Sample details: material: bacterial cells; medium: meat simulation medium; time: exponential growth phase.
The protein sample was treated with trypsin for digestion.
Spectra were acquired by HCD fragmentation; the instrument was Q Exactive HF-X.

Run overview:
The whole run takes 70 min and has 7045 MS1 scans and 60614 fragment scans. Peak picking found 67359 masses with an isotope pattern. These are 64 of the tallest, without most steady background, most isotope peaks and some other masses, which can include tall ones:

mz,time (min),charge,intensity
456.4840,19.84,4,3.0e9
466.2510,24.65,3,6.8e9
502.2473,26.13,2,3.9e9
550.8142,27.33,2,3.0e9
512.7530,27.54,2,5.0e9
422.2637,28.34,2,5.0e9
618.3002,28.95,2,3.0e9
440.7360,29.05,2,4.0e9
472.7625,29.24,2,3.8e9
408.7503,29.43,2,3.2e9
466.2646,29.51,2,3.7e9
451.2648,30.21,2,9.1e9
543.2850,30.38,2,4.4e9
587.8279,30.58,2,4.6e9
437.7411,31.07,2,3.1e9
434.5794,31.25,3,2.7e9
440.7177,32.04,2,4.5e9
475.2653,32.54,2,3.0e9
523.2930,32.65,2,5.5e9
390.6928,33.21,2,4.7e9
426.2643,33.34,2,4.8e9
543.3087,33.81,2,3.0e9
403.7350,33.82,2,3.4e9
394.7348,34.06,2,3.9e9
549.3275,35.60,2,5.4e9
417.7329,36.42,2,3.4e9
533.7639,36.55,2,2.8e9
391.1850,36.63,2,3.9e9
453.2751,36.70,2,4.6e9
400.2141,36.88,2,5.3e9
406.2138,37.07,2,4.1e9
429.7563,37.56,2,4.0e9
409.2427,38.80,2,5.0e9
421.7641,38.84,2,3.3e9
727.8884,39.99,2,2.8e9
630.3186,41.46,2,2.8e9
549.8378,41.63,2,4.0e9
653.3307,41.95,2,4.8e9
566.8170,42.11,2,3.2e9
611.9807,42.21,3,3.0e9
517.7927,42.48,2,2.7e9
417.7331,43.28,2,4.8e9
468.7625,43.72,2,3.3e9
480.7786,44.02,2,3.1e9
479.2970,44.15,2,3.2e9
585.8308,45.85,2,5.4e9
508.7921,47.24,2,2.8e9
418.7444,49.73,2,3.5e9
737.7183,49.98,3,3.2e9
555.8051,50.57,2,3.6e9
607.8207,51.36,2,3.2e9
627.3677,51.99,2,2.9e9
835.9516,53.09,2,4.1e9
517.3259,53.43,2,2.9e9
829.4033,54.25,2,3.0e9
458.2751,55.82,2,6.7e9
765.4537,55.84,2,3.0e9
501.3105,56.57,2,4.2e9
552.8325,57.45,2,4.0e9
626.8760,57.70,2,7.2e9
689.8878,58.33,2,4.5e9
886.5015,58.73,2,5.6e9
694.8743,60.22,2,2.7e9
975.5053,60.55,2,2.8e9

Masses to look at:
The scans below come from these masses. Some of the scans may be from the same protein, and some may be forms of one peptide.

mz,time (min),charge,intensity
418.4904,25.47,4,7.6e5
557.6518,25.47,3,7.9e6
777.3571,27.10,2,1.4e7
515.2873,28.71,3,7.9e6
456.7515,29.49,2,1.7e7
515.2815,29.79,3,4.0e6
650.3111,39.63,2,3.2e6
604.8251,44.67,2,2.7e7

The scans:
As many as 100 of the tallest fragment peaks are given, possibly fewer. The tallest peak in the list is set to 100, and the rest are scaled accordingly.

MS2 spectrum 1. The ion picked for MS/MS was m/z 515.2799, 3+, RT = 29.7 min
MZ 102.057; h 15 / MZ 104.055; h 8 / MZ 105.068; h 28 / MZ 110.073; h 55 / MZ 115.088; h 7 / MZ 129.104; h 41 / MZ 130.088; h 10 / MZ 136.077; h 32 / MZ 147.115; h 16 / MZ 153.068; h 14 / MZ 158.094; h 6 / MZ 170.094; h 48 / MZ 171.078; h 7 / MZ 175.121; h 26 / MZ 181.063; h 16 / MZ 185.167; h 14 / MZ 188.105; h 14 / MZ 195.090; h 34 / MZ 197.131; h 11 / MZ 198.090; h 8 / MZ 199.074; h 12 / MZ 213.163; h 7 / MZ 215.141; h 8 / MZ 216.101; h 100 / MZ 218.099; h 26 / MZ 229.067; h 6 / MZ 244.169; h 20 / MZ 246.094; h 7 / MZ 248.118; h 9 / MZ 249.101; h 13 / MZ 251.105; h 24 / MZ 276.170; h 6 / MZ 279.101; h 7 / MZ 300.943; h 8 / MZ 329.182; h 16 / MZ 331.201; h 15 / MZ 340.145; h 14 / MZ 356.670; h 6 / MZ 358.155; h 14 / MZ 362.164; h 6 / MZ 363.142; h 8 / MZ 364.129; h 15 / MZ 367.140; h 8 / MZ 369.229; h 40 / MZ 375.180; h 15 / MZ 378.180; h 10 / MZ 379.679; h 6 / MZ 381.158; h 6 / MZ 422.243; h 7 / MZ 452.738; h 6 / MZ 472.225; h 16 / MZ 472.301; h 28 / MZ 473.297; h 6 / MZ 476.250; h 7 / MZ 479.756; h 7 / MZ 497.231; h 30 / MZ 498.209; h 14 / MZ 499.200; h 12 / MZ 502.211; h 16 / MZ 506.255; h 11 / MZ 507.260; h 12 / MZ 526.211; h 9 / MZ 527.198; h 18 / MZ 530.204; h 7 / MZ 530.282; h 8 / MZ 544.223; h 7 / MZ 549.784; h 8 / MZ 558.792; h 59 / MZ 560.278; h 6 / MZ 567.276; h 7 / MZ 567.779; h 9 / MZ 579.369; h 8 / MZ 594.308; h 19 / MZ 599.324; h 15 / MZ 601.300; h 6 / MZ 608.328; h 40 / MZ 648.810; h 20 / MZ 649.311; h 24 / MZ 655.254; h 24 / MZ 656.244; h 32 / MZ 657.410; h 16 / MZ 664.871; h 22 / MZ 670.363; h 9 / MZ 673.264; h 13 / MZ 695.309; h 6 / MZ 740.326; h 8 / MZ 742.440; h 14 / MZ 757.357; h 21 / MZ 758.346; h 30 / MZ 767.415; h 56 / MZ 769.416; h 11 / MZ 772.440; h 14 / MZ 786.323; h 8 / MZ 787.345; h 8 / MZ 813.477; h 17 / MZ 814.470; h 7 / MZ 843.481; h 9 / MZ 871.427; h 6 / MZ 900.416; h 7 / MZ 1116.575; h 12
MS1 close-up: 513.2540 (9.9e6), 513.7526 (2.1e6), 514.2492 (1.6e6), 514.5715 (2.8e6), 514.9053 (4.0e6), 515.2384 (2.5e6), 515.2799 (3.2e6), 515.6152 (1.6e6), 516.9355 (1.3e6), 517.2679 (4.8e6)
Peaks accounted for: 158.094 -> y1-NH3; 175.121 -> y1; 188.105 -> a2; 198.090 -> b2-H2O; 199.074 -> b2-NH3; 216.101 -> b2; 276.170 -> y2; 329.182 -> b3; 422.243 -> y8(2+); 479.756 -> y9(2+); 530.282 -> y10(2+); 549.784 -> y11-H2O(2+); 558.792 -> y11(2+); 599.324 -> y12-H2O(2+); 608.328 -> y12(2+); 657.410 -> y6; 664.871 -> y13(2+); 772.440 -> y7; 843.481 -> y8; 1116.575 -> y11
Peptide matches: {"SQIVGTDAN(deam)GKPVTR": "99%"}
From: Transposase (KIJ12_07170, A0A9Q3SZI7)

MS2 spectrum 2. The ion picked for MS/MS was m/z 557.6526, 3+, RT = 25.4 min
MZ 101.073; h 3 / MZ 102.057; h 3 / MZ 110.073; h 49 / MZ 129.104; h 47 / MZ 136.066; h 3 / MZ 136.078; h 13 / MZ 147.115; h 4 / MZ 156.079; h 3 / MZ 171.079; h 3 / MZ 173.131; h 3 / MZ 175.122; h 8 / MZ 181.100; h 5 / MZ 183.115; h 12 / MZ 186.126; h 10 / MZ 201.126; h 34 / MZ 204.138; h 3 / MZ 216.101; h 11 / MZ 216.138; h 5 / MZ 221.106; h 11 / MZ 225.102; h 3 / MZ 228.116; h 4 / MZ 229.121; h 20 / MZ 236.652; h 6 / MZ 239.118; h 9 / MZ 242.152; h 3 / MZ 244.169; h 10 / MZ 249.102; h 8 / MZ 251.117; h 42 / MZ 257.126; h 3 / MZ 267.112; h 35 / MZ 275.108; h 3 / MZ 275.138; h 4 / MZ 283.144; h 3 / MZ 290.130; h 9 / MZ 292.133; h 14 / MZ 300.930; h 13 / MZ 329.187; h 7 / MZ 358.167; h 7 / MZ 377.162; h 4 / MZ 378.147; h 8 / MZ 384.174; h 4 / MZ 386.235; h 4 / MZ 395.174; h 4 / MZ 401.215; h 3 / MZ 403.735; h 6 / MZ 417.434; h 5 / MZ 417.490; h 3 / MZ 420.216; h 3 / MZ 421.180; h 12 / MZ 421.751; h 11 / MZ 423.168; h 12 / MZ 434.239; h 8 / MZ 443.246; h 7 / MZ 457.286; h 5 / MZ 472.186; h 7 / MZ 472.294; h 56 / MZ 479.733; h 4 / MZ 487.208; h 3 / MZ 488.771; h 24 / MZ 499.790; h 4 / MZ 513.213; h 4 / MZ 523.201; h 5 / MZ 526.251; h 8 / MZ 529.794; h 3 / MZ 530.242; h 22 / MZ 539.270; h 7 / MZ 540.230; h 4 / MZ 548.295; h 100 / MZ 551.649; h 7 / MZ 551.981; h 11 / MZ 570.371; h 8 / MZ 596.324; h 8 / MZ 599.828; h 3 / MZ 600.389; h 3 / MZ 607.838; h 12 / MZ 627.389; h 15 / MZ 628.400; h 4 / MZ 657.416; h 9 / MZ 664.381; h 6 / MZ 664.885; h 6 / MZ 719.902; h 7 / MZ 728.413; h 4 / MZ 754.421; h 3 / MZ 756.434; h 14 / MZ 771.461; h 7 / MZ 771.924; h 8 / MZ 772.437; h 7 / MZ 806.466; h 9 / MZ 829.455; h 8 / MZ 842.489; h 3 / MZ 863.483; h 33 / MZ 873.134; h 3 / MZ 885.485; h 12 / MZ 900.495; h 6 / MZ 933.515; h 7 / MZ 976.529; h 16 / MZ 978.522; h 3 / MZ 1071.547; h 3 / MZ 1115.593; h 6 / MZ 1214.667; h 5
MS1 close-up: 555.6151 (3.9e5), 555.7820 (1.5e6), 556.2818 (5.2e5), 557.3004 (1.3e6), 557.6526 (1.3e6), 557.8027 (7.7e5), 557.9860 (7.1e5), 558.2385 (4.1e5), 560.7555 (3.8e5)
Relative to scan 1, the neutral mass is about 127.12 Da heavier. Shared peaks include that scan's y1 and y6. Shifted by that mass, divided by the ion's charge: that scan's y13(2+) to 728.413 (y14(2+) here).
Peaks accounted for: 101.073 -> Q immonium; 175.122 -> y1; 216.138 -> b2; 236.652 -> y4(2+); 386.235 -> y7(2+); 421.751 -> y8(2+); 457.286 -> b4; 472.294 -> y4; 529.794 -> y10(2+); 551.649 -> precursor-H2O(3+); 551.981 -> precursor-NH3(3+); 600.389 -> y5; 607.838 -> y12(2+); 657.416 -> y6; 664.381 -> y13(2+); 664.885 -> y13(2+) isotope; 719.902 -> y14-NH3(2+); 728.413 -> y14(2+); 771.461 -> y7; 771.924 -> y15(2+); 829.455 -> b8; 842.489 -> y8; 900.495 -> b9; 1071.547 -> b11; 1115.593 -> y11; 1214.667 -> y12
Peptide matches: {"KSQIVGTDANGKPVTR": "99%"}
From: Transposase (KIJ12_07170, A0A9Q3SZI7)

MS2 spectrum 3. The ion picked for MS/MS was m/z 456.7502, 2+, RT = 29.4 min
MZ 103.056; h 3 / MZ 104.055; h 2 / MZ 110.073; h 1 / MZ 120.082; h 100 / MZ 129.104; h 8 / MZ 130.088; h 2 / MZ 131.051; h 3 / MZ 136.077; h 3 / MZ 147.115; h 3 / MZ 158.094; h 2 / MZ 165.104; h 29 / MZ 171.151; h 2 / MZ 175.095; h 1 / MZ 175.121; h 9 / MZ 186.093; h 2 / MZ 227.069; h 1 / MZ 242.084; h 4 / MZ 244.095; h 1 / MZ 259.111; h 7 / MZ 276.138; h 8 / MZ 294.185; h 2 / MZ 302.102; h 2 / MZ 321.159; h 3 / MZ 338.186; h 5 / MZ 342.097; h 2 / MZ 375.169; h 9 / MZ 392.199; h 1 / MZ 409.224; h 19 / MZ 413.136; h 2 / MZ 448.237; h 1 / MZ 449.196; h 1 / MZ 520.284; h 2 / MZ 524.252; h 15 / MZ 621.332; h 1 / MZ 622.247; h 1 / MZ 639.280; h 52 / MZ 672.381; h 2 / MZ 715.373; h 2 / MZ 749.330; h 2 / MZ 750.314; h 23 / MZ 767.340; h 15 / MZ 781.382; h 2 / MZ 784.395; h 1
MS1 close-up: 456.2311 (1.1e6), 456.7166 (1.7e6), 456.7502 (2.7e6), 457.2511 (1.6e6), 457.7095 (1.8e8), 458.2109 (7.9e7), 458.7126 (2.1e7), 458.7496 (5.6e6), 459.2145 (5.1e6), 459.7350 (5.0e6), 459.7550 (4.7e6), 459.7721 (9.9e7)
Peaks accounted for: 120.082 -> F immonium; 129.104 -> y1-H2O; 130.088 -> y1-NH3; 136.077 -> Y immonium; 147.115 -> y1; 294.185 -> y2; 448.237 -> precursor-NH3(2+); 520.284 -> y4; 621.332 -> y5; 784.395 -> y6
Peptide matches: {"KYTPEFK": "99%"}
From: Transposase (KIJ12_07170, A0A9Q3SZI7)
Probable co-eluting peptide: FQDDAYR (2+, m/z 457.71): 175.121 -> y1; 276.138 -> b2; 338.186 -> y2; 409.224 -> y3; 524.252 -> y4; 639.280 -> y5; 767.340 -> y6

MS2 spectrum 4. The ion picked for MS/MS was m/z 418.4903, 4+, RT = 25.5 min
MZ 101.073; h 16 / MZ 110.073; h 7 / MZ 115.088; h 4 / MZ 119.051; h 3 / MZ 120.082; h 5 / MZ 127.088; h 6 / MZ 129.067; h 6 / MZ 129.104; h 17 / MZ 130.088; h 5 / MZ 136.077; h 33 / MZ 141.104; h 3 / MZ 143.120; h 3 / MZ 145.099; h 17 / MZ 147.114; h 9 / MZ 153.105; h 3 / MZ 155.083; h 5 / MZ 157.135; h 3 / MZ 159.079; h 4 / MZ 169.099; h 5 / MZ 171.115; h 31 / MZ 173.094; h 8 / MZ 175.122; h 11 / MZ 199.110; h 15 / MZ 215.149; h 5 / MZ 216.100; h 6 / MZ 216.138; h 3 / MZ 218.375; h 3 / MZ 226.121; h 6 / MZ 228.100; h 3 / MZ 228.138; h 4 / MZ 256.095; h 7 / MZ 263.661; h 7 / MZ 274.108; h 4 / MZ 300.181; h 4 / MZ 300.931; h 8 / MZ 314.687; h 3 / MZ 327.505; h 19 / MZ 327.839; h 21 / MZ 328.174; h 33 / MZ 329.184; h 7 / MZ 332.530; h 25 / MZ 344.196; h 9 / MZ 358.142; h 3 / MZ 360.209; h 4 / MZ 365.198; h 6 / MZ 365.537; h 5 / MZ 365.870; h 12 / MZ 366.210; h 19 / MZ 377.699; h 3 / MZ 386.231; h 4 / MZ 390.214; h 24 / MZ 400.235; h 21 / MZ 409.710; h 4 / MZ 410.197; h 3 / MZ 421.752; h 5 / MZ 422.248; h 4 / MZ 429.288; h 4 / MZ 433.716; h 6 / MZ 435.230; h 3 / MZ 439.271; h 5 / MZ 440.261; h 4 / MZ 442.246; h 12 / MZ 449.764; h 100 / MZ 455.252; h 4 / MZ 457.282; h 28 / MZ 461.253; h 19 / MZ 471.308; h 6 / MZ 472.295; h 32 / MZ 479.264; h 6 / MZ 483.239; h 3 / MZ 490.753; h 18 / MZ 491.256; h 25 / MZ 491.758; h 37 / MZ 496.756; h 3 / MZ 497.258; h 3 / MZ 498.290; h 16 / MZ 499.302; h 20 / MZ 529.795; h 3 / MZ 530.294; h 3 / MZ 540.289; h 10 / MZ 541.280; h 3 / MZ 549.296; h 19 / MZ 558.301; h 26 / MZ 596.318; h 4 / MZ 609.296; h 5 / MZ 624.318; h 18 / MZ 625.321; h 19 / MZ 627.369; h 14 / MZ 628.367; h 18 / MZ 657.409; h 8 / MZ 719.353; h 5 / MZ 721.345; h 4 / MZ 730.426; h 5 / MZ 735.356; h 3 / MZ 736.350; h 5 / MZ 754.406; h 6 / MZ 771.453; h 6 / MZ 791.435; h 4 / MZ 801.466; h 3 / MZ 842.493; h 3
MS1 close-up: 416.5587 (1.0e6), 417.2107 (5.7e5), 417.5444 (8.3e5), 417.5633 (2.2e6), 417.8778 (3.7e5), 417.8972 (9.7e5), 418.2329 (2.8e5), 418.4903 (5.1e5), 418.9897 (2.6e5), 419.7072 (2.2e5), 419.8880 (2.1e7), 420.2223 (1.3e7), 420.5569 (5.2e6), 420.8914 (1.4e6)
The same neutral mass as scan 2, in a different charge state and at about the same time. Recurring here: scan 2's y1, y4, y6, y7, y7(2+), y8, y8(2+) and y10(2+).
Peaks accounted for: 101.073 -> Q immonium; 175.122 -> y1; 199.110 -> b2-NH3; 216.138 -> b2; 228.138 -> y4-NH3(2+); 344.196 -> b3; 386.231 -> y7(2+); 421.752 -> y8(2+); 429.288 -> a4; 439.271 -> b4-H2O; 440.261 -> b4-NH3; 457.282 -> b4; 472.295 -> y4; 479.264 -> y9(2+); 529.795 -> y10(2+); 530.294 -> y10(2+) isotope; 549.296 -> y11-H2O(2+); 558.301 -> y11(2+); 657.409 -> y6; 771.453 -> y7; 842.493 -> y8
Peptide matches: {"KSQIVGTDANGKPVTR": "99%"}
From: Transposase (KIJ12_07170, A0A9Q3SZI7)

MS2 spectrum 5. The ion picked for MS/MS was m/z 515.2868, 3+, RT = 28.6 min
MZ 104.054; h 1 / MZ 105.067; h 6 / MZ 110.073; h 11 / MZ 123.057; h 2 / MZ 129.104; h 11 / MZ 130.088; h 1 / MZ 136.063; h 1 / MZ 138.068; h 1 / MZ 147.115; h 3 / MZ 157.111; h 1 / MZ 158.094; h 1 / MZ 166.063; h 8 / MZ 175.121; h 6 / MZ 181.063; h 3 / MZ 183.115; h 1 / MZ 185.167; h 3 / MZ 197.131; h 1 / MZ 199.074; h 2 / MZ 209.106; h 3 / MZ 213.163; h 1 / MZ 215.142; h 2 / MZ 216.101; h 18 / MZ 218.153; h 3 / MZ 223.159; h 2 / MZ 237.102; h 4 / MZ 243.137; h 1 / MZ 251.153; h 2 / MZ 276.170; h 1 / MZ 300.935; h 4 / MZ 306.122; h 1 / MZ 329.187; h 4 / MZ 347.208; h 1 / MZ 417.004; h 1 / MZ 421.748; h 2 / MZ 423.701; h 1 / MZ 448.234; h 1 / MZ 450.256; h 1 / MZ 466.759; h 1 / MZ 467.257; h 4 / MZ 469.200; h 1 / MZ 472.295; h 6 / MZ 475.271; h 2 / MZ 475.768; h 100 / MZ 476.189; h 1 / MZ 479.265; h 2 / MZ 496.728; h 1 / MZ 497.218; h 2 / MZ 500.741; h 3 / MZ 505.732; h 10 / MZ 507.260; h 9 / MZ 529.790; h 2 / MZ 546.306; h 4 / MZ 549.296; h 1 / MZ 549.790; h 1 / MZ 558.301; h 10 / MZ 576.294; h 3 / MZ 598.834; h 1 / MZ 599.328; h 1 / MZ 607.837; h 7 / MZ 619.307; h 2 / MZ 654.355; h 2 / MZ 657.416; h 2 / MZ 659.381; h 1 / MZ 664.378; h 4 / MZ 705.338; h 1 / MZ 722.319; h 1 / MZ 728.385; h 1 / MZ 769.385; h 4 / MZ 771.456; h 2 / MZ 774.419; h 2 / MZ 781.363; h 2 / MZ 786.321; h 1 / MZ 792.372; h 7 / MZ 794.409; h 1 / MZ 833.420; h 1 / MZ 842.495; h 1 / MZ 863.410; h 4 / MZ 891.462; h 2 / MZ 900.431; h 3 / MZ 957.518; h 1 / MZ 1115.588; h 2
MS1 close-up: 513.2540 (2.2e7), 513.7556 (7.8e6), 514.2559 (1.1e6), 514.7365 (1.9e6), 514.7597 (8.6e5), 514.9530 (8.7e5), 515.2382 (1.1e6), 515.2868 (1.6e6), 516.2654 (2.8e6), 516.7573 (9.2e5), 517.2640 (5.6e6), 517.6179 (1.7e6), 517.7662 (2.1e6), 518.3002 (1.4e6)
Peaks accounted for: 157.111 -> y1-H2O; 158.094 -> y1-NH3; 175.121 -> y1; 199.074 -> b2-NH3; 216.101 -> b2; 276.170 -> y2; 329.187 -> b3; 421.748 -> y8(2+); 472.295 -> y4; 479.265 -> y9(2+); 529.790 -> y10(2+); 549.296 -> y11-H2O(2+); 549.790 -> y11-NH3(2+); 558.301 -> y11(2+); 576.294 -> b12-NH3(2+); 598.834 -> y12-H2O(2+); 599.328 -> y12-NH3(2+); 607.837 -> y12(2+); 657.416 -> y6; 664.378 -> y13(2+); 771.456 -> y7; 842.495 -> y8; 957.518 -> y9; 1115.588 -> y11
Peptide matches: {"SQIVGTDANGKPVTR selected as M+1": "99%"}
From: Transposase (KIJ12_07170, A0A9Q3SZI7)

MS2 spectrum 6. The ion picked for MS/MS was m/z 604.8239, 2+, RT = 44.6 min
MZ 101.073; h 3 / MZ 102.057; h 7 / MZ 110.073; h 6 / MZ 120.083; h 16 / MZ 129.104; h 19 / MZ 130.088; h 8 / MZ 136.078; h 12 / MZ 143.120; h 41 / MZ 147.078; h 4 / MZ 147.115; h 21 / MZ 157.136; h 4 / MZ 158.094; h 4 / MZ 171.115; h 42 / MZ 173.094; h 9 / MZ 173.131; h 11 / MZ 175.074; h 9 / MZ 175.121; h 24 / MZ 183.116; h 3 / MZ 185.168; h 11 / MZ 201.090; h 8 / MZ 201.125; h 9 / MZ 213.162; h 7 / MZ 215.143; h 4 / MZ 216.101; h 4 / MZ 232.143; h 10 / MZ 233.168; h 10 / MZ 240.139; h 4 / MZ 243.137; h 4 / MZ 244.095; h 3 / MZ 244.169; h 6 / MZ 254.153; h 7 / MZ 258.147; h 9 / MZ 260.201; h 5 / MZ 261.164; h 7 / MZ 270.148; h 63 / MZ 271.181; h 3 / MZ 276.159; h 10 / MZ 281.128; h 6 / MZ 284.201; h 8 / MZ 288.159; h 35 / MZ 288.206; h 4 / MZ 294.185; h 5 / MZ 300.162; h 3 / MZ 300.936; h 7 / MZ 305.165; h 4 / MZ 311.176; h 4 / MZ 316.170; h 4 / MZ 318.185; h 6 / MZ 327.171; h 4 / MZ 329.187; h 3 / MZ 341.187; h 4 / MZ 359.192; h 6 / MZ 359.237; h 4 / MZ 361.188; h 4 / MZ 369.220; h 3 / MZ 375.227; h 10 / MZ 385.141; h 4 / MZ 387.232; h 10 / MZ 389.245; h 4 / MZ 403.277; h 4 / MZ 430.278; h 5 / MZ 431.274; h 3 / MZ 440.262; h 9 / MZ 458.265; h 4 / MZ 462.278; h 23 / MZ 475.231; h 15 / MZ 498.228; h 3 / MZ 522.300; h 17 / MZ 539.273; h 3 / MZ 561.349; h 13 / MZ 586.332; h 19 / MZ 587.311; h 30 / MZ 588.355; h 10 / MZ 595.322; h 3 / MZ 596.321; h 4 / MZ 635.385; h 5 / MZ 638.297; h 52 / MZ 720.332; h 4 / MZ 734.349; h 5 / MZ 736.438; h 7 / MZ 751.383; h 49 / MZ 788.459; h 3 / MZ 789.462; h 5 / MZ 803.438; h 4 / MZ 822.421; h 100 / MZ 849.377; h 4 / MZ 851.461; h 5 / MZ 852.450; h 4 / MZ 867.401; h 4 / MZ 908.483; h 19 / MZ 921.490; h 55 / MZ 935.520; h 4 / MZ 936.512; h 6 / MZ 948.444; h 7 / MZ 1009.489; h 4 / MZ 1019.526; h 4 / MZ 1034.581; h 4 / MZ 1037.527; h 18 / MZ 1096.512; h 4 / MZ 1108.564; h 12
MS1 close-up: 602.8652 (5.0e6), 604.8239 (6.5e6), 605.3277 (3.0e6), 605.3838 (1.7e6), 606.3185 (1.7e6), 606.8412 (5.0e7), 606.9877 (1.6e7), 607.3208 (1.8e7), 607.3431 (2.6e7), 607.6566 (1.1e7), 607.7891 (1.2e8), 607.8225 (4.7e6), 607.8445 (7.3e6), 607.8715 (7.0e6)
Peaks accounted for: 102.057 -> E immonium; 136.078 -> Y immonium; 147.078 -> a2; 158.094 -> y1-NH3; 173.131 -> internal SI-CO; 175.074 -> b2; 175.121 -> y1; 183.116 -> internal SI-H2O; 185.168 -> internal IV-CO; 201.125 -> internal SI; 213.162 -> internal IV; 216.101 -> internal NE-CO; 232.143 -> y2; 244.095 -> internal NE; 270.148 -> b3-H2O; 284.201 -> internal IVA; 288.159 -> b3; 361.188 -> y3; 369.220 -> b4-H2O; 387.232 -> b4; 458.265 -> b5; 475.231 -> y4; 638.297 -> y5; 734.349 -> y6-NH3; 751.383 -> y6; 822.421 -> y7; 921.490 -> y8; 1034.581 -> y9
Peptide matches: {"SSIVALYNEGR": "99%"}
From: Transposase (KIJ12_07170, A0A9Q3SZI7)
Probable co-eluting peptide: VAEGDTIFVEK (2+, m/z 604.32): 147.115 -> y1; 171.115 -> b2; 276.159 -> y2; 375.227 -> y3; 522.300 -> y4; 635.385 -> y5; 736.438 -> y6; 851.461 -> y7; 908.483 -> y8; 1037.527 -> y9; 1108.564 -> y10

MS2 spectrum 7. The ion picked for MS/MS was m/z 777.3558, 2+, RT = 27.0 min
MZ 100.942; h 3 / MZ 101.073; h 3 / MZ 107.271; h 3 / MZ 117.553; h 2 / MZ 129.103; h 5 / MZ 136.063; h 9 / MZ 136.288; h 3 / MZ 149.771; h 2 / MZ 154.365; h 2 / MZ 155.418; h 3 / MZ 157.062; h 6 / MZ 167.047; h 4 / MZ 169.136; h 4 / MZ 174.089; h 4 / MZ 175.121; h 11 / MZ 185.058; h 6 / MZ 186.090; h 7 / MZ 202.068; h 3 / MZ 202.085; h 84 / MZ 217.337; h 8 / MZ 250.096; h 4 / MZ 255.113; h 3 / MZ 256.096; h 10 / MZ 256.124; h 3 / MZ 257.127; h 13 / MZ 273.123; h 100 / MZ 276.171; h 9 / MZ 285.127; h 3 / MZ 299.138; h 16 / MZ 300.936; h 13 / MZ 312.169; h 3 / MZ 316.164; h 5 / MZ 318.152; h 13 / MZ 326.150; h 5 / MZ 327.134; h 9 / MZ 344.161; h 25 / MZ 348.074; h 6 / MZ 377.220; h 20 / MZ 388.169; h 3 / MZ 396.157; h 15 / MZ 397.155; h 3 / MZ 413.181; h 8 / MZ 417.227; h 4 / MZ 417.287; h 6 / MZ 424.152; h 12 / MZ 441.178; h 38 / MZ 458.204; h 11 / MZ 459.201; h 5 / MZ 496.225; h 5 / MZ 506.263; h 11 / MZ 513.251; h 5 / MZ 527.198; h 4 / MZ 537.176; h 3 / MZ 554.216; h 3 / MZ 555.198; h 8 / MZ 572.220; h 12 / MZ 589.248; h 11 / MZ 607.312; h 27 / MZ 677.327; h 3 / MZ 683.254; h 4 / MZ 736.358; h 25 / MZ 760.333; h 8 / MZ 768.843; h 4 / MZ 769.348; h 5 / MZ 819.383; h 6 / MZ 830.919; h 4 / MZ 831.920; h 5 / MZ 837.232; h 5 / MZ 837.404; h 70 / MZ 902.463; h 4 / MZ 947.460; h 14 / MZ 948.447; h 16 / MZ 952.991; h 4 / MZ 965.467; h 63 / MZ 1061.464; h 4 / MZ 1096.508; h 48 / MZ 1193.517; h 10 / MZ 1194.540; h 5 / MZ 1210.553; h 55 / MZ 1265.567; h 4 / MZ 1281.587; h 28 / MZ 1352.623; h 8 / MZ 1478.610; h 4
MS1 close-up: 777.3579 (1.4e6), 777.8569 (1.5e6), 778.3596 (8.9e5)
Peaks accounted for: 101.073 -> Q immonium; 174.089 -> a2; 175.121 -> y1; 185.058 -> b2-NH3; 186.090 -> internal NA; 202.085 -> b2; 255.113 -> b3-H2O; 256.096 -> b3-NH3; 257.127 -> internal NAA; 273.123 -> b3; 276.171 -> y2; 316.164 -> a4; 326.150 -> b4-H2O; 327.134 -> b4-NH3; 344.161 -> b4; 377.220 -> y3; 388.169 -> internal AANM; 441.178 -> b5-NH3; 458.204 -> b5; 506.263 -> y4; 572.220 -> b6-NH3; 589.248 -> b6; 607.312 -> y5; 736.358 -> y6; 768.843 -> precursor-NH3(2+); 769.348 -> precursor-NH3(2+) isotope; 837.404 -> y7; 947.460 -> y8-H2O; 948.447 -> y8-NH3; 965.467 -> y8; 1096.508 -> y9; 1193.517 -> y10-NH3; 1210.553 -> y10; 1281.587 -> y11; 1352.623 -> y12
Peptide matches: {"SNAANMQTETETTR": "99%"}
From: Cell division protein FtsL (ftsL, A0A9Q3T031)

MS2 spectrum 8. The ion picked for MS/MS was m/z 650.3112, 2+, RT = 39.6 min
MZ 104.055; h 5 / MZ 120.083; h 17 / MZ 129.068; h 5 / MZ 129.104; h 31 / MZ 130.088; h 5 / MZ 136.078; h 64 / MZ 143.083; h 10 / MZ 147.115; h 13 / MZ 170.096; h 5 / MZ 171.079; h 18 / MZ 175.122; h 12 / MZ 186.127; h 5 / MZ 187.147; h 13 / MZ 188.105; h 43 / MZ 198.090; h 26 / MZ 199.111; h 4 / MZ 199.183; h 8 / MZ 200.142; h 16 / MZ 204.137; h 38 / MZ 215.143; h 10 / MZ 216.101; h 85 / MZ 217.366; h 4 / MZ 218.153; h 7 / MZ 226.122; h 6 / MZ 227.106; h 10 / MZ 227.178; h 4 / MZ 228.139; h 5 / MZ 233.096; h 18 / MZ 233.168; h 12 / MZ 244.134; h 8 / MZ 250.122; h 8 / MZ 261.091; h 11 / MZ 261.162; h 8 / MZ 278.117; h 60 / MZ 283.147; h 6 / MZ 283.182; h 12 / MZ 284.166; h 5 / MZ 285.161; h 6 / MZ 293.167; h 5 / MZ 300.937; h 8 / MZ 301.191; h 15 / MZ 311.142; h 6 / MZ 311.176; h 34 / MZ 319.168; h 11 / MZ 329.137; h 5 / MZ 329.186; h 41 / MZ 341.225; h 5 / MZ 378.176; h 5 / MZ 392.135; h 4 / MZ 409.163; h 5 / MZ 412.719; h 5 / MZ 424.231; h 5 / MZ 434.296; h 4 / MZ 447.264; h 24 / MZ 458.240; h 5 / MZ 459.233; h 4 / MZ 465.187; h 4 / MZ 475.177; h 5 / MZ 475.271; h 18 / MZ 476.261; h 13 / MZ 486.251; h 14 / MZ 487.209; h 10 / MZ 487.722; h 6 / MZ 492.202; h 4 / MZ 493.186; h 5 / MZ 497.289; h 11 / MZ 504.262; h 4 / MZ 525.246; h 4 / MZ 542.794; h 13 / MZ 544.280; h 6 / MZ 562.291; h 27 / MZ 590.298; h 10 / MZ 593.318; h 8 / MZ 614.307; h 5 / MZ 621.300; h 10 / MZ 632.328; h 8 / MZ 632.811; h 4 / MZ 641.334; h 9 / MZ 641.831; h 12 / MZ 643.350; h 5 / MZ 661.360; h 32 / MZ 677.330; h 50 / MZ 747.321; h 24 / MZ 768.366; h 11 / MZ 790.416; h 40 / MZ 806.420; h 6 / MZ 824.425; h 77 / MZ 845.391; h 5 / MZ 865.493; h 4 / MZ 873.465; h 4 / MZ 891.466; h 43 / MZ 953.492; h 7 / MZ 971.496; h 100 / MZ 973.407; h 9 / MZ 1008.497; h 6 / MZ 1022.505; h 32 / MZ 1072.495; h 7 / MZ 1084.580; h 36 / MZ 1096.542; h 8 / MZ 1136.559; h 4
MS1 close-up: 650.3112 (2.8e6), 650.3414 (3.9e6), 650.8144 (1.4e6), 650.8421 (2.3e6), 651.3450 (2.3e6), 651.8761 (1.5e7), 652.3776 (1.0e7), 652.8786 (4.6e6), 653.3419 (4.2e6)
Peaks accounted for: 104.055 -> M immonium; 136.078 -> Y immonium; 175.122 -> y1; 250.122 -> a2; 261.091 -> b2-NH3; 278.117 -> b2; 392.135 -> b3-NH3; 409.163 -> b3; 458.240 -> y4-NH3; 475.271 -> y4; 492.202 -> b4-H2O; 493.186 -> b4-NH3; 590.298 -> y5; 677.330 -> y6; 790.416 -> y7; 891.466 -> y8; 1022.505 -> y9; 1136.559 -> y10
Peptide matches: {"YNMTLSDSNVR": "99%"}
From: Cell division protein FtsL (ftsL, A0A9Q3T031)
Probable co-eluting peptide: NTLFYVDKDGK (2+, m/z 650.34): 147.115 -> y1; 204.137 -> y2; 216.101 -> b2; 319.168 -> y3; 329.186 -> b3; 447.264 -> y4; 562.291 -> y5; 661.360 -> y6; 824.425 -> y7; 971.496 -> y8; 1084.580 -> y9; 1096.542 -> b9

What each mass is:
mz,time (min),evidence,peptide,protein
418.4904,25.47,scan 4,KSQIVGTDANGKPVTR,Transposase (A0A9Q3SZI7)
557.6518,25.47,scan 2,KSQIVGTDANGKPVTR,Transposase (A0A9Q3SZI7)
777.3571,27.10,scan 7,SNAANMQTETETTR,ftsL
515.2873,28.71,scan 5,SQIVGTDANGKPVTR selected as M+1,Transposase (A0A9Q3SZI7)
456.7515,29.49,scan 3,KYTPEFK,Transposase (A0A9Q3SZI7)
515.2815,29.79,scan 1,SQIVGTDAN(deam)GKPVTR,Transposase (A0A9Q3SZI7)
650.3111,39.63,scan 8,YNMTLSDSNVR,ftsL
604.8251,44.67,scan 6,SSIVALYNEGR,Transposase (A0A9Q3SZI7)

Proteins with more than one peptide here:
- Scans 1, 2, 3, 4, 5 and 6: 4 peptides of Transposase (KIJ12_07170, A0A9Q3SZI7). These scans cover residues 5-22 and 44-59 of its 83 residues.
- Scans 7 and 8: 2 peptides of Cell division protein FtsL (ftsL, A0A9Q3T031). These scans cover residues 65-78 and 104-114 of its 118 residues.